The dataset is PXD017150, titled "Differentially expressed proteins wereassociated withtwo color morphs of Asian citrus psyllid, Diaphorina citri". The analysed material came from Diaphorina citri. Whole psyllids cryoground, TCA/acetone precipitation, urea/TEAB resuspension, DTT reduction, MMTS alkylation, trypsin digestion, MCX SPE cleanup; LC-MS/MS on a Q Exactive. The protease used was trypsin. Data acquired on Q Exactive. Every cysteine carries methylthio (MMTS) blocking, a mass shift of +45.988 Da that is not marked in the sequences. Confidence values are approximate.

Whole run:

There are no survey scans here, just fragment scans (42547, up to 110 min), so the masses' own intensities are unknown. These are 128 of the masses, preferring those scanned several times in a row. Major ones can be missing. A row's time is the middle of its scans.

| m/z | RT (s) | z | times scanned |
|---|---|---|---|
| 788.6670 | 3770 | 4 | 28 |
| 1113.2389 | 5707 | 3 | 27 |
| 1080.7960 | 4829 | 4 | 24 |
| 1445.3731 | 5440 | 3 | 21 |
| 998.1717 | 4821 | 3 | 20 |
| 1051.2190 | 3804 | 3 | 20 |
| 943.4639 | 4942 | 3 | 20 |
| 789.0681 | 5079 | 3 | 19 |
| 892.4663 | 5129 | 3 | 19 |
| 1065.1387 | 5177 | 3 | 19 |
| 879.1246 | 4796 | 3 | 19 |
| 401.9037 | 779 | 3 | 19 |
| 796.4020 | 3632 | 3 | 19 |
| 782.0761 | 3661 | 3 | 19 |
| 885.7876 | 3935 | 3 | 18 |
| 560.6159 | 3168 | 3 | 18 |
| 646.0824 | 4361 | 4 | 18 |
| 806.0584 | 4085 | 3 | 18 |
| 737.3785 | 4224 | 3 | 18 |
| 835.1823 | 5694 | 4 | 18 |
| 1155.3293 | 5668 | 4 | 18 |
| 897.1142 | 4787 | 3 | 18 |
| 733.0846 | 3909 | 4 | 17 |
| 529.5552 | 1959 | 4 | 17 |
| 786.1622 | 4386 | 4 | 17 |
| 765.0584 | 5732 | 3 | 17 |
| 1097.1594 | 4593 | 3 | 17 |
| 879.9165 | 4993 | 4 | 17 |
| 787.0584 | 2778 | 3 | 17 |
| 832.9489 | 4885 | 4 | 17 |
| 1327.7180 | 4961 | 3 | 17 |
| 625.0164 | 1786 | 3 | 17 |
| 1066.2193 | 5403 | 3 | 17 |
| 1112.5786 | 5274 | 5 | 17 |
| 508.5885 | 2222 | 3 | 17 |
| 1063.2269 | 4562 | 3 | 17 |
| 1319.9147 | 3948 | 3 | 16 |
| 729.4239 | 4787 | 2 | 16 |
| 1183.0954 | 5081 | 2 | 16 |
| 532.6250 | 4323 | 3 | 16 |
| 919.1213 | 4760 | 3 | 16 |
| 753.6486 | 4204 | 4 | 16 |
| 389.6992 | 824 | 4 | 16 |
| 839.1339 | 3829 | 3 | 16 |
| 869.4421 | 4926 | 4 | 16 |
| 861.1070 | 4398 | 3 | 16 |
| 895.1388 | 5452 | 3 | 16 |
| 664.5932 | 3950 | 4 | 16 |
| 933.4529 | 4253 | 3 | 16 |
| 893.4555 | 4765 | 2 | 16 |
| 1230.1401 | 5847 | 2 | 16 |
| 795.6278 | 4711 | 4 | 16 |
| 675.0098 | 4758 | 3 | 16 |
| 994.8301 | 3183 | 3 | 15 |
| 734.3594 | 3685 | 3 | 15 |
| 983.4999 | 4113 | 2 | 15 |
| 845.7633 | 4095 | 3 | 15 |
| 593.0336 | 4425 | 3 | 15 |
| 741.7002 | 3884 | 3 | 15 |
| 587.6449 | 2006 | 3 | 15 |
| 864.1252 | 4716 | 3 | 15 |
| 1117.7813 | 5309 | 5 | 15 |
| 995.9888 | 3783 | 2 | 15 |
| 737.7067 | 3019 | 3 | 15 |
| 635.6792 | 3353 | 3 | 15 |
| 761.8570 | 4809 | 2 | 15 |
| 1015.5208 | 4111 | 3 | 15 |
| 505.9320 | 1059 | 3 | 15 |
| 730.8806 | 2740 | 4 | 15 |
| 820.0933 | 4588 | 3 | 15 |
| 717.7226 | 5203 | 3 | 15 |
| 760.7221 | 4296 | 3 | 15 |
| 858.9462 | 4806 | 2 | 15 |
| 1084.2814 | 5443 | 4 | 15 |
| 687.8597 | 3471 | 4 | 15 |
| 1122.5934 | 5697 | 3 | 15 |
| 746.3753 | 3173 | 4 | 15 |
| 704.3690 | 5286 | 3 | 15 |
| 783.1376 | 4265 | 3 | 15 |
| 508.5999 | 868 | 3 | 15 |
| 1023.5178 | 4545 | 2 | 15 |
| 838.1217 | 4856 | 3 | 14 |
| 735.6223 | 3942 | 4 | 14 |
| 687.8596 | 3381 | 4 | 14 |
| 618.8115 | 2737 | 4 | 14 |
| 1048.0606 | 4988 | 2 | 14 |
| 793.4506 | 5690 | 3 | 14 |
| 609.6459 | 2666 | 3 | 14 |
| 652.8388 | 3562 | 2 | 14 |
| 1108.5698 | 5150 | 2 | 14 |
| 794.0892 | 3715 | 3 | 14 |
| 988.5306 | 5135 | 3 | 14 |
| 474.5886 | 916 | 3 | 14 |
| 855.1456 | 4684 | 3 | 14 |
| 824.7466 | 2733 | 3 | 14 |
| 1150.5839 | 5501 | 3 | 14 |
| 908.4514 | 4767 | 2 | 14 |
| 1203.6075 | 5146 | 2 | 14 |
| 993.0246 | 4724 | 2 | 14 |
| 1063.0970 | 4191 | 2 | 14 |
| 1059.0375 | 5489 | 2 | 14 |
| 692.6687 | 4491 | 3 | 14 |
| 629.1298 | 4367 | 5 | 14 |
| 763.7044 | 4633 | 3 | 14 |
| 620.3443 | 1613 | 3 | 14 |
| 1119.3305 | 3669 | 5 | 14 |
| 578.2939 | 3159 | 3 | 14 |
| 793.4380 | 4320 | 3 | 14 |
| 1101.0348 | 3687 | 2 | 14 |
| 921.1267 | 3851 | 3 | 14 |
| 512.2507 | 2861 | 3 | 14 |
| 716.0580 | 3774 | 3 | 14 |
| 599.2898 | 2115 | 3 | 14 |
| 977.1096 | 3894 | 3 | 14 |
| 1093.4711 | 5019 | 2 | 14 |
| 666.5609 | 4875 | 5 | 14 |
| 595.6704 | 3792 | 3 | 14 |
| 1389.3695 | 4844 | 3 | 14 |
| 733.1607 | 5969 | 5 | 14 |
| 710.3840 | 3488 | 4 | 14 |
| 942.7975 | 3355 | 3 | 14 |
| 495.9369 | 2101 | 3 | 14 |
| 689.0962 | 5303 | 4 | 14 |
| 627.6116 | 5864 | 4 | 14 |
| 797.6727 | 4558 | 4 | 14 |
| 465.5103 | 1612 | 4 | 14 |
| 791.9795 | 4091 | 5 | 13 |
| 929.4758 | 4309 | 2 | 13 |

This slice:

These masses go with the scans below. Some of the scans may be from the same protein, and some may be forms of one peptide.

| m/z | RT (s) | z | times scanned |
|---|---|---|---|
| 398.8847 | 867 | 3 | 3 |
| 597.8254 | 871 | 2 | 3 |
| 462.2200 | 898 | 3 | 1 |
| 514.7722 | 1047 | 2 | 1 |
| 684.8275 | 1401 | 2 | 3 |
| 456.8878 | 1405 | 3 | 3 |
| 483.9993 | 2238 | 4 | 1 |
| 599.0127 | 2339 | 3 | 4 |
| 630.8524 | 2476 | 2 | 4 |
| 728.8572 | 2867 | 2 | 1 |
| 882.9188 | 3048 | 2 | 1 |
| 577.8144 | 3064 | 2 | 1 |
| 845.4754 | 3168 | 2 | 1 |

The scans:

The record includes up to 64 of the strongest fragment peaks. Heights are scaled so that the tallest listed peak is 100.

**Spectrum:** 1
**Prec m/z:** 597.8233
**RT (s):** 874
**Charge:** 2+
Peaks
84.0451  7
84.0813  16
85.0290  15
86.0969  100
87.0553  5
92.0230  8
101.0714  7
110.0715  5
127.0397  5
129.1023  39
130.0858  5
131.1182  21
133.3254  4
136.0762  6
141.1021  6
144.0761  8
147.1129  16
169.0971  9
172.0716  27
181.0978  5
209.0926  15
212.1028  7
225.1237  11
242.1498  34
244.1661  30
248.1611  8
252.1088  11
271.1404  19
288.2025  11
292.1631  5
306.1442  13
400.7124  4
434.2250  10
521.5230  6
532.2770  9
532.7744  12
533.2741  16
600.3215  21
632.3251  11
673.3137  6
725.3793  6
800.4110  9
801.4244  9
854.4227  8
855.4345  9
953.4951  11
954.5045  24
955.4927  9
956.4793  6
ID: IQVEYKGETK (99%)
What each peak is: 147.1129: y1, 248.1611: y2, 434.2250: y4, 725.3793: y6, 854.4227: y7, 953.4951: y8, 242.1498: b2, 129.1023: y1-H2O, 130.0858: y1-NH3, 532.2770: y9-H2O(2+), 225.1237: b2-NH3, 84.0451: Imm-E-H2O, 84.0813: Imm-K-NH3, 86.0969: Imm-L/I, 101.0714: Imm-Q, 136.0762: Imm-Y, 532.7744: y9-H2O(2+) isotope

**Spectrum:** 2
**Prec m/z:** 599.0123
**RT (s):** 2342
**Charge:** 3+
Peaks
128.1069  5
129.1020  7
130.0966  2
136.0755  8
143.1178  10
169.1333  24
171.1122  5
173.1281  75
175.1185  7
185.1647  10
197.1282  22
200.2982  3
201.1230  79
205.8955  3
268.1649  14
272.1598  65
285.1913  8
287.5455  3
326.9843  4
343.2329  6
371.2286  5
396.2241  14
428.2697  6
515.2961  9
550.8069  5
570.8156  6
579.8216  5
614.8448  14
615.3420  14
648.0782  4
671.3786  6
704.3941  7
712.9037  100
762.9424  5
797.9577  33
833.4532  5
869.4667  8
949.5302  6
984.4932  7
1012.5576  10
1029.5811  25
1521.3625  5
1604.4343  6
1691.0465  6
ID: TVAVPVAQPVYIERPR (99%)
What each peak is: 175.1185: y1, 428.2697: y3, 1029.5811: y8, 515.2961: y8(2+), 614.8448: y10(2+), 712.9037: y12(2+), 797.9577: y14(2+), 201.1230: b2, 272.1598: b3, 371.2286: b4, 1012.5576: y8-NH3, 570.8156: y9-NH3(2+), 704.3941: y12-NH3(2+), 173.1281: a2, 343.2329: a4, 143.1178: internal-VA-CO, 169.1333: internal-VP-CO, 171.1122: internal-VA, 197.1282: internal-VP, 268.1649: internal-AVP, 396.2241: internal-PVAQ, 136.0755: Imm-Y, 615.3420: y10(2+) isotope

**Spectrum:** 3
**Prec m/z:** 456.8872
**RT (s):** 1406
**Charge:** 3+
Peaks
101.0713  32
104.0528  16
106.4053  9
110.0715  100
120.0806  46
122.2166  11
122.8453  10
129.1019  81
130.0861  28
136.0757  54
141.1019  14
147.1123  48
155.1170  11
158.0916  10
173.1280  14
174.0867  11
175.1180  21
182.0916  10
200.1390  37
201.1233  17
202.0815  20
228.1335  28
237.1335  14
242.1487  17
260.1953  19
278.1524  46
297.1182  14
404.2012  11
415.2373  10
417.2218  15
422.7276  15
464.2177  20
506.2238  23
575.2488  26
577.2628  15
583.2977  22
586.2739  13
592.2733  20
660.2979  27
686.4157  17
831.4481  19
ID: KFDDATVQADMK (99%)
What each peak is: 147.1123: y1, 278.1524: y2, 464.2177: y4, 592.2733: y5, 506.2238: b4, 577.2628: b5, 129.1019: y1-H2O, 130.0861: y1-NH3, 575.2488: y5-NH3, 660.2979: b6-H2O, 101.0713: Imm-Q, 104.0528: Imm-M, 120.0806: Imm-F

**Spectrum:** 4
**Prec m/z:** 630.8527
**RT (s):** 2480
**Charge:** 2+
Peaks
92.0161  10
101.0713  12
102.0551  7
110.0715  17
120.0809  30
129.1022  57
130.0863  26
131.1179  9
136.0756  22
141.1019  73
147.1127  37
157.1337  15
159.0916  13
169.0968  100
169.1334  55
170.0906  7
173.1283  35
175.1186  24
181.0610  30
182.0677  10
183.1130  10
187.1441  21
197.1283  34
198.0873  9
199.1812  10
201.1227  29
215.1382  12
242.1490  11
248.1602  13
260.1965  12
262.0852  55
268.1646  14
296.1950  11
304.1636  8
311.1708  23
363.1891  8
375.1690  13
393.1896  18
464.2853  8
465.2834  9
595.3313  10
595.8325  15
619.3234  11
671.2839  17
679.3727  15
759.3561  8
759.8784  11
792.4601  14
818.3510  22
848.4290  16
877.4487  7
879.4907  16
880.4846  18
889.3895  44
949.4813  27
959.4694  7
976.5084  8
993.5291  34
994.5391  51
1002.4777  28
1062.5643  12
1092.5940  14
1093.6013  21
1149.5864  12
ID: APVNSLNTGFLK (99%)
What each peak is: 147.1127: y1, 260.1965: y2, 464.2853: y4, 679.3727: y6, 792.4601: y7, 879.4907: y8, 993.5291: y9, 1092.5940: y10, 595.3313: y11(2+), 169.0968: b2, 268.1646: b3, 129.1022: y1-H2O, 130.0863: y1-NH3, 976.5084: y9-NH3, 141.1019: a2, 311.1708: internal-PVN, 120.0809: Imm-F, 595.8325: y11(2+) isotope

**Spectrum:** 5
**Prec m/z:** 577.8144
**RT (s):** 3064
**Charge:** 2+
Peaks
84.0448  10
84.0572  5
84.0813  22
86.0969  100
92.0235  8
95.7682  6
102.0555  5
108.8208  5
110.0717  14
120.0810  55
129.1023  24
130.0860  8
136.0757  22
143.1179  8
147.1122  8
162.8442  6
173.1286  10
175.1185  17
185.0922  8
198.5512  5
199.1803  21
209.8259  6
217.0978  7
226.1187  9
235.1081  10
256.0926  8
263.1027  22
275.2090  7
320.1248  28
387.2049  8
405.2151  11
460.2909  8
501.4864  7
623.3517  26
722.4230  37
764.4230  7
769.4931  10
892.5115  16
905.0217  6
ID: FDKDINFKK (65%)
What each peak is: 147.1122: y1, 275.2090: y2, 764.4230: y6, 892.5115: y7, 263.1027: b2, 129.1023: y1-H2O, 130.0860: y1-NH3, 235.1081: a2, 84.0813: Imm-K-NH3, 86.0969: Imm-L/I, 120.0810: Imm-F

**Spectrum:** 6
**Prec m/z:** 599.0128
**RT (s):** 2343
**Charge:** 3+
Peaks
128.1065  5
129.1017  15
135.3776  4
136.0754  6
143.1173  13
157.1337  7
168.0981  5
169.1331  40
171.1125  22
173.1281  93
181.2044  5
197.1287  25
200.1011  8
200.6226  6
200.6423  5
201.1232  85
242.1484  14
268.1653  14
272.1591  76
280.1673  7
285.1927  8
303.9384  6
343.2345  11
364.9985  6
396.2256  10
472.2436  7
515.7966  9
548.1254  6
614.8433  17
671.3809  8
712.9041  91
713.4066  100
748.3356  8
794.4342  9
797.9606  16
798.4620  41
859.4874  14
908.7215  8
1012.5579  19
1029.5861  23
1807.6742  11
The same precursor as scan 2 and at about the same time. Shared peaks include scan 2's b2, b3, y8, y10(2+), y12(2+) and y14(2+).
ID: TVAVPVAQPVYIERPR (90%)
What each peak is: 1029.5861: y8, 614.8433: y10(2+), 712.9041: y12(2+), 797.9606: y14(2+), 201.1232: b2, 272.1591: b3, 1012.5579: y8-NH3, 173.1281: a2, 143.1173: internal-VA-CO, 169.1331: internal-VP-CO, 171.1125: internal-VA, 197.1287: internal-VP, 200.1011: internal-AQ, 268.1653: internal-AVP, 396.2256: internal-PVAQ, 136.0754: Imm-Y, 713.4066: y12(2+) isotope

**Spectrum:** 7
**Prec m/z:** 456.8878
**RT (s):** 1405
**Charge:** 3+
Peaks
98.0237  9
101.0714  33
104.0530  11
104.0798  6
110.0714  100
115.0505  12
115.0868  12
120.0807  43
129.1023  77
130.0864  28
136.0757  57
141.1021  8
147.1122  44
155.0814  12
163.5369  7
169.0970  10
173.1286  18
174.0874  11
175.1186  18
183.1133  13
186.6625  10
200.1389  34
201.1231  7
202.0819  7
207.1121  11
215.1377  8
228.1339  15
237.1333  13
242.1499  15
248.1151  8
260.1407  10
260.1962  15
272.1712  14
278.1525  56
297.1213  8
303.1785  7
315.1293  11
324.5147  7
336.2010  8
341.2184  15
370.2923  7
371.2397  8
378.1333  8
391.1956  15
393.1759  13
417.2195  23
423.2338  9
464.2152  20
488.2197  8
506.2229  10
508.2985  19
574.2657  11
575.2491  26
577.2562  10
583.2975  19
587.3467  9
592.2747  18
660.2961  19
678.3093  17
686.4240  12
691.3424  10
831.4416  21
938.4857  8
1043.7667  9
The same precursor as scan 3 and at about the same time. The peaks in common include scan 3's b4, b5, y1, y2, y4 and y5.
ID: KFDDATVQADMK (99%)
What each peak is: 147.1122: y1, 278.1525: y2, 393.1759: y3, 464.2152: y4, 592.2747: y5, 691.3424: y6, 391.1956: b3, 506.2229: b4, 577.2562: b5, 678.3093: b6, 129.1023: y1-H2O, 130.0864: y1-NH3, 260.1407: y2-H2O, 574.2657: y5-H2O, 575.2491: y5-NH3, 660.2961: b6-H2O, 315.1293: internal-QAD, 101.0714: Imm-Q, 104.0530: Imm-M, 120.0807: Imm-F

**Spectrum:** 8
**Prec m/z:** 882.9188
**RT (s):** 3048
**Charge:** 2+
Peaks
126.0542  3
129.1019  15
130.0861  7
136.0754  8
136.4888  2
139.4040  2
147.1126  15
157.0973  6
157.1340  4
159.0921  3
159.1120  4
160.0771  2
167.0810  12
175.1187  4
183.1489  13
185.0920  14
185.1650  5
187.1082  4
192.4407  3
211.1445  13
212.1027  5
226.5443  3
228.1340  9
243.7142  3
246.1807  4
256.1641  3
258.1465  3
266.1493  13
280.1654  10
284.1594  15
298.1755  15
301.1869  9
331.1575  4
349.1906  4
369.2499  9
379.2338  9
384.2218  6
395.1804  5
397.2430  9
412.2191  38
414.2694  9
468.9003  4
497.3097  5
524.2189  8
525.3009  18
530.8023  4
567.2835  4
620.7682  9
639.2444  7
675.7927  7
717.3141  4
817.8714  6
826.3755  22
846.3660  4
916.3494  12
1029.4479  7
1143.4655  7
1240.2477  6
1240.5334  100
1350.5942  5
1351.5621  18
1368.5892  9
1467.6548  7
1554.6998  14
ID: IPSVQPNINYDECVK (99%)
What each peak is: 147.1126: y1, 246.1807: y2, 395.1804: y3, 524.2189: y4, 639.2444: y5, 916.3494: y7, 1029.4479: y8, 1143.4655: y9, 1240.5334: y10, 620.7682: y10(2+), 1368.5892: y11, 1467.6548: y12, 1554.6998: y13, 826.3755: y14(2+), 211.1445: b2, 298.1755: b3, 397.2430: b4, 525.3009: b5, 129.1019: y1-H2O, 130.0861: y1-NH3, 1350.5942: y11-H2O, 1351.5621: y11-NH3, 675.7927: y11-H2O(2+), 817.8714: y14-NH3(2+), 280.1654: b3-H2O, 379.2338: b4-H2O, 183.1489: a2, 369.2499: a4, 497.3097: a5, 157.0973: internal-PS-CO, 159.1120: internal-SV-CO, 167.0810: internal-PS-H2O, 185.0920: internal-PS, 187.1082: internal-SV, 212.1027: internal-PN, 228.1340: internal-VQ, 266.1493: internal-PSV-H2O, 284.1594: internal-PSV, 412.2191: internal-PSVQ, 717.3141: internal-PNINYD, 136.0754: Imm-Y

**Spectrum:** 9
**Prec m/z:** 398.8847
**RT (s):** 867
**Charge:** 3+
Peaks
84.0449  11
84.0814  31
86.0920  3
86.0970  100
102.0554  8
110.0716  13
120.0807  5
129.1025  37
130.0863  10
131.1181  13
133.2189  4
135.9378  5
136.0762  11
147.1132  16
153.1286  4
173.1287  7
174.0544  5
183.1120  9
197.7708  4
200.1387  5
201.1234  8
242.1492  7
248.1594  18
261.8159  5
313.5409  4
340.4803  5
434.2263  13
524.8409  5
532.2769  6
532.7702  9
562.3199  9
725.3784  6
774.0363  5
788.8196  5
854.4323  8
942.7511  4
The same neutral mass as scan 1, in a different charge state and at about the same time. Recurring here: that scan's b2, y1, y2, y4, y6 and y7.
ID: IQVEYKGETK (99%)
What each peak is: 147.1132: y1, 248.1594: y2, 434.2263: y4, 562.3199: y5, 725.3784: y6, 854.4323: y7, 242.1492: b2, 129.1025: y1-H2O, 130.0863: y1-NH3, 532.2769: y9-H2O(2+), 532.7702: y9-NH3(2+), 84.0449: Imm-E-H2O, 84.0814: Imm-K-NH3, 86.0970: Imm-L/I, 102.0554: Imm-E, 136.0762: Imm-Y

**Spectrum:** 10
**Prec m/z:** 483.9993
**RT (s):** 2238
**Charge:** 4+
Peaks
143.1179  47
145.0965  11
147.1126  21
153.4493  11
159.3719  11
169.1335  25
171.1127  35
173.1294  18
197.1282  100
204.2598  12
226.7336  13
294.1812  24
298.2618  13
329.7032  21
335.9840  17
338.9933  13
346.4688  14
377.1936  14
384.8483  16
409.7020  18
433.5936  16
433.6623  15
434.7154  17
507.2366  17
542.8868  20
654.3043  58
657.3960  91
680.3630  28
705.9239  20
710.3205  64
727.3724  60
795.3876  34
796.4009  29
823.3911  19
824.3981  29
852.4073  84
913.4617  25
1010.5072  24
ID: VAPSHGGAFVPWGGLEHSK (90%)
What each peak is: 147.1126: y1, 727.3724: y7, 913.4617: y8, 1010.5072: y9, 171.1127: b2, 824.3981: b9, 143.1179: a2

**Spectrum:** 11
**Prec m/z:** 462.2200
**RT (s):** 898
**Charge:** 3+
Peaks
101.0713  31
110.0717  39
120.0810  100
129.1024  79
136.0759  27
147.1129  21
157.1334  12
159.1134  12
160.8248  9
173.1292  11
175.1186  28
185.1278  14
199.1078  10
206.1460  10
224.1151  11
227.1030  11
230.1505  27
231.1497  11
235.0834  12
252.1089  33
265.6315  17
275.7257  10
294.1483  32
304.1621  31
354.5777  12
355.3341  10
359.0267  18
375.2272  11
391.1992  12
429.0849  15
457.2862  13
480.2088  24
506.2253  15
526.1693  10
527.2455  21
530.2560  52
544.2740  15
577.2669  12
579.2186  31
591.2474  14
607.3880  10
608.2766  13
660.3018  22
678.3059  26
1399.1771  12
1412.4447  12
Compared with scan 7, this peptide measures about 16.00 Da heavier. Shared peaks include that scan's b3, b4, b5, b6 and y1. Shifted by that mass: scan 7's y2 to 294.1483, y4 to 480.2088, y5 to 608.2766.
ID: KFDDATVQADM[Oxidation]K (99%)
What each peak is: 147.1129: y1, 294.1483: y2, 480.2088: y4, 608.2766: y5, 391.1992: b3, 506.2253: b4, 577.2669: b5, 678.3059: b6, 129.1024: y1-H2O, 230.1505: y2-CH4SO, 544.2740: y5-CH4SO, 591.2474: y5-NH3, 660.3018: b6-H2O, 101.0713: Imm-Q, 120.0810: Imm-F

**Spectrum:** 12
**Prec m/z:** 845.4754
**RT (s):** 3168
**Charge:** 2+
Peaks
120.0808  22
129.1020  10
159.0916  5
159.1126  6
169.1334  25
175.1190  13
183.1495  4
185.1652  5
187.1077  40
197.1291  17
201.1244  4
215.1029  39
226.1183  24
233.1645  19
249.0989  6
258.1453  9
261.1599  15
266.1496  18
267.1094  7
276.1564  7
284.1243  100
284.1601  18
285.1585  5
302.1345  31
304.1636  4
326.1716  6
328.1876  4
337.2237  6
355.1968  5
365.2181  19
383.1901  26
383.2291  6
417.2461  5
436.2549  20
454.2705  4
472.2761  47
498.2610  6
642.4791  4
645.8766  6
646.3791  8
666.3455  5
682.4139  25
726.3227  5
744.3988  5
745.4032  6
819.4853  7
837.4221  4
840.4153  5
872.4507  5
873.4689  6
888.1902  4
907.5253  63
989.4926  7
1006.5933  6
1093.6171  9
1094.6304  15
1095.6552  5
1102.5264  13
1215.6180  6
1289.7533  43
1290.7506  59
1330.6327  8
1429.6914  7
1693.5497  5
ID: DVSVPVSVPQPIPVEK (99%)
What each peak is: 276.1564: y2, 472.2761: y4, 682.4139: y6, 907.5253: y8, 454.2705: y8(2+), 1006.5933: y9, 1093.6171: y10, 1289.7533: y12, 215.1029: b2, 302.1345: b3, 498.2610: b5, 129.1020: y1-H2O, 258.1453: y2-H2O, 284.1243: b3-H2O, 383.1901: b4-H2O, 666.3455: b7-H2O, 187.1077: a2, 169.1334: internal-VP-CO, 197.1291: internal-VP, 226.1183: internal-PQ, 266.1496: internal-SVP-H2O, 284.1601: internal-SVP, 326.1716: internal-PVE, 383.2291: internal-VSVP, 436.2549: internal-PQPI, 1290.7506: y12 isotope

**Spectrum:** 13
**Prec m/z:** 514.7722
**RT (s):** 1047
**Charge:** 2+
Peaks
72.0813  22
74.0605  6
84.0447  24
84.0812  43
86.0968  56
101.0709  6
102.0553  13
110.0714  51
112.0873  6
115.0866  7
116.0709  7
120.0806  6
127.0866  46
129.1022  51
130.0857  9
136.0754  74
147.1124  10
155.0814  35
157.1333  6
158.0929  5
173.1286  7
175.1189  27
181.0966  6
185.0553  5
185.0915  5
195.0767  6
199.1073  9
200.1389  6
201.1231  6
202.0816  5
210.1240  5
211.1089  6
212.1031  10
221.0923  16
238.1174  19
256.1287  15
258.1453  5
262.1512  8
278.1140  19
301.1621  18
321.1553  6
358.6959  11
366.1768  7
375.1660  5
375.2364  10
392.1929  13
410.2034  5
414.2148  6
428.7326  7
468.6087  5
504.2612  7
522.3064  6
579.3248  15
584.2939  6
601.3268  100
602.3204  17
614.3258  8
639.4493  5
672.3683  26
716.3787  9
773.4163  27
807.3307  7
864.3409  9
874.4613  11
ID: GPTTAPELSR (99%)
What each peak is: 175.1189: y1, 262.1512: y2, 375.2364: y3, 601.3268: y5, 672.3683: y6, 773.4163: y7, 874.4613: y8, 155.0814: b2, 256.1287: b3, 158.0929: y1-NH3, 428.7326: y8-H2O(2+), 238.1174: b3-H2O, 410.2034: b5-H2O, 127.0866: a2, 74.0605: Imm-T, 84.0447: Imm-E-H2O, 86.0968: Imm-L/I, 102.0553: Imm-E, 112.0873: Imm-R-NH3

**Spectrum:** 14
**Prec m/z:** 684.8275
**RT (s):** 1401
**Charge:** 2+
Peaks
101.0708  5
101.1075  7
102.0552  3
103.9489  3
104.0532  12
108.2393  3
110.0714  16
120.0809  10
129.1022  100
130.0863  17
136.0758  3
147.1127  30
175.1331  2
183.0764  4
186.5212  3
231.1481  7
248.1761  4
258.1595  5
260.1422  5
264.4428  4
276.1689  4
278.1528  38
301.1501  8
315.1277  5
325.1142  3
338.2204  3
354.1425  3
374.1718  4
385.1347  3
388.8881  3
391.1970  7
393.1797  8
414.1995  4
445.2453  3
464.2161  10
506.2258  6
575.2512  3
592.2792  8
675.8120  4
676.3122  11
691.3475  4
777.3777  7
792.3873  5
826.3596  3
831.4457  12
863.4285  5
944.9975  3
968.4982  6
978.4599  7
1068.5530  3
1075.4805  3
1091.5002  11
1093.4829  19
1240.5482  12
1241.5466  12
Same neutral mass as scan 3, in a different charge state and at about the same time. Recurring here: scan 3's b4, y1, y2, y4 and y5.
ID: KFDDATVQADMK (99%)
What each peak is: 147.1127: y1, 278.1528: y2, 393.1797: y3, 464.2161: y4, 592.2792: y5, 691.3475: y6, 792.3873: y7, 863.4285: y8, 978.4599: y9, 1093.4829: y10, 1240.5482: y11, 276.1689: b2, 391.1970: b3, 506.2258: b4, 777.3777: b7, 1091.5002: b10, 129.1022: y1-H2O, 130.0863: y1-NH3, 260.1422: y2-H2O, 575.2512: y5-NH3, 1075.4805: y10-H2O, 258.1595: b2-H2O, 374.1718: b3-NH3, 101.1075: a1, 248.1761: a2, 676.3122: parent-NH3(2+), 315.1277: internal-QAD, 414.1995: internal-VQAD, 101.0708: Imm-Q, 104.0532: Imm-M, 120.0809: Imm-F, 1241.5466: y11 isotope

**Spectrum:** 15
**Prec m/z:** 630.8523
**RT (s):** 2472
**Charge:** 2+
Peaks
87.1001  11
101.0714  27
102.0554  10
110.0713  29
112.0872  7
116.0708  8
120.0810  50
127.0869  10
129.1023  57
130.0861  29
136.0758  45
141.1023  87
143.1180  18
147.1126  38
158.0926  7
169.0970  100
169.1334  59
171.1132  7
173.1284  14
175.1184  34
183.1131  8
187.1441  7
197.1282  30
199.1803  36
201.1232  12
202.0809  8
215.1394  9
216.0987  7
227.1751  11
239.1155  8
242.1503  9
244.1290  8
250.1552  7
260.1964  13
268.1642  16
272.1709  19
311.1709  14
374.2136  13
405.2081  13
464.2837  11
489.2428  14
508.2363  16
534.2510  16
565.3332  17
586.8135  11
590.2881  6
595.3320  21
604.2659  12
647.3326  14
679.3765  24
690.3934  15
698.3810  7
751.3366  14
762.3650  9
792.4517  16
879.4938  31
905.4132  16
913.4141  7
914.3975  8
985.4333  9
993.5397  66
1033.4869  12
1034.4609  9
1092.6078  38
Same precursor as scan 4 and at about the same time. The peaks in common include that scan's y1, y2, y4, y6, y8, y9, y10 and y11(2+).
ID: APVNSLNTGFLK (99%)
What each peak is: 147.1126: y1, 260.1964: y2, 464.2837: y4, 565.3332: y5, 679.3765: y6, 879.4938: y8, 993.5397: y9, 1092.6078: y10, 595.3320: y11(2+), 169.0970: b2, 268.1642: b3, 129.1023: y1-H2O, 130.0861: y1-NH3, 586.8135: y11-NH3(2+), 250.1552: b3-H2O, 141.1023: a2, 169.1334: internal-PV-CO, 173.1284: internal-SL-CO, 183.1131: internal-SL-H2O, 197.1282: internal-PV, 201.1232: internal-SL, 202.0809: internal-NS, 216.0987: internal-NT, 311.1709: internal-PVN, 120.0810: Imm-F

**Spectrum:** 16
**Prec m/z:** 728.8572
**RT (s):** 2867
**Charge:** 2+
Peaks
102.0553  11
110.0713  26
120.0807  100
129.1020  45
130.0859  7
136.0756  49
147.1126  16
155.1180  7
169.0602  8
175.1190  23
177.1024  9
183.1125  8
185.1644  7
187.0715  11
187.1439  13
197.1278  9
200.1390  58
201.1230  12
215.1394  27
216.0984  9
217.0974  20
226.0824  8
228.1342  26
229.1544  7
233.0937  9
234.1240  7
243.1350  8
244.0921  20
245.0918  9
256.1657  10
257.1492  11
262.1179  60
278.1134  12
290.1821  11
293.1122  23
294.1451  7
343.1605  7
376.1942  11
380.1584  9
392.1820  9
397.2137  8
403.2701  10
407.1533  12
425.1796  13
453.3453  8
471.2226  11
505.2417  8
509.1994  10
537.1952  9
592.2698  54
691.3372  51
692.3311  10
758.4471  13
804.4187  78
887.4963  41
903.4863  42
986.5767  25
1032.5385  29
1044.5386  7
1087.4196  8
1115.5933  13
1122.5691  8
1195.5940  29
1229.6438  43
ID: FNYEVLVSESNR (99%)
What each peak is: 175.1190: y1, 376.1942: y3, 505.2417: y4, 592.2698: y5, 691.3372: y6, 804.4187: y7, 903.4863: y8, 1032.5385: y9, 1195.5940: y10, 262.1179: b2, 425.1796: b3, 245.0918: b2-NH3, 537.1952: b4-NH3, 234.1240: a2, 278.1134: internal-NY, 293.1122: internal-YE, 392.1820: internal-YEV, 407.1533: internal-NYE, 102.0553: Imm-E, 120.0807: Imm-F, 136.0756: Imm-Y

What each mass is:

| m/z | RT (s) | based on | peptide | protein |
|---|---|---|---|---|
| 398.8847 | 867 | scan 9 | IQVEYKGETK | Heat shock 70 kDa protein cognate 4-like isoform X1 (A0A3Q0IQZ7) |
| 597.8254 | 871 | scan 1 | IQVEYKGETK | Heat shock 70 kDa protein cognate 4-like isoform X1 (A0A3Q0IQZ7) |
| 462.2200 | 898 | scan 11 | KFDDATVQADM[Oxidation]K | Heat shock 70 kDa protein cognate 4-like isoform X1 (A0A3Q0IQZ7) |
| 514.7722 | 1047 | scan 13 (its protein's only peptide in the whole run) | GPTTAPELSR | 28 kDa heat- and acid-stable phosphoprotein (A0A3Q0JH19) (rests on one peptide) |
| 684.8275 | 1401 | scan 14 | KFDDATVQADMK | Heat shock 70 kDa protein cognate 4-like isoform X1 (A0A3Q0IQZ7) |
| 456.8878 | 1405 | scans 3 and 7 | KFDDATVQADMK | Heat shock 70 kDa protein cognate 4-like isoform X1 (A0A3Q0IQZ7) |
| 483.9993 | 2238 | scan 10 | VAPSHGGAFVPWGGLEHSK | Uncharacterized protein LOC113472910 (A0A3Q0JNV3) |
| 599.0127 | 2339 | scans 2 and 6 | TVAVPVAQPVYIERPR | Uncharacterized protein LOC103513983 (A0A3Q0J376) |
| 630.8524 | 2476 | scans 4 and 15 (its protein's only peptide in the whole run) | APVNSLNTGFLK | Enoyl-CoA delta isomerase 1, mitochondrial-like (A0A1S4ED11) (rests on one peptide) |
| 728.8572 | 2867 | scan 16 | FNYEVLVSESNR | Uncharacterized protein LOC113472910 (A0A3Q0JNV3) |
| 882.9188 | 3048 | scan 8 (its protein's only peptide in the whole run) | IPSVQPNINYDECVK | Aminoacylase-1-like (A0A3Q0J2E0) (rests on one peptide) |
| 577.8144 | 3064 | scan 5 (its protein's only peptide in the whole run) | FDKDINFKK (uncertain) | Coiled-coil domain-containing protein 81-like isoform X1 (A0A1S3DTG1), if the peptide is right (rests on one peptide) |
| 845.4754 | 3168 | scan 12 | DVSVPVSVPQPIPVEK | Uncharacterized protein LOC103513983 (A0A3Q0J376) |

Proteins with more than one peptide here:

- Scans 1, 3, 7, 9, 11 and 14: 2 peptides of Heat shock 70 kDa protein cognate 4-like isoform X1 (LOC103508277, A0A3Q0IQZ7). These scans cover residues 77-88 and 103-112 of its 140 residues.
- Scans 2, 6 and 12: 2 peptides of Uncharacterized protein LOC103513983 (LOC103513983, A0A3Q0J376). These scans cover residues 210-225 and 298-313 of its 870 residues.
- Scans 10 and 16: 2 peptides of Uncharacterized protein LOC113472910 (LOC113472910, A0A3Q0JNV3). These scans cover residues 5-35 of its 81 residues.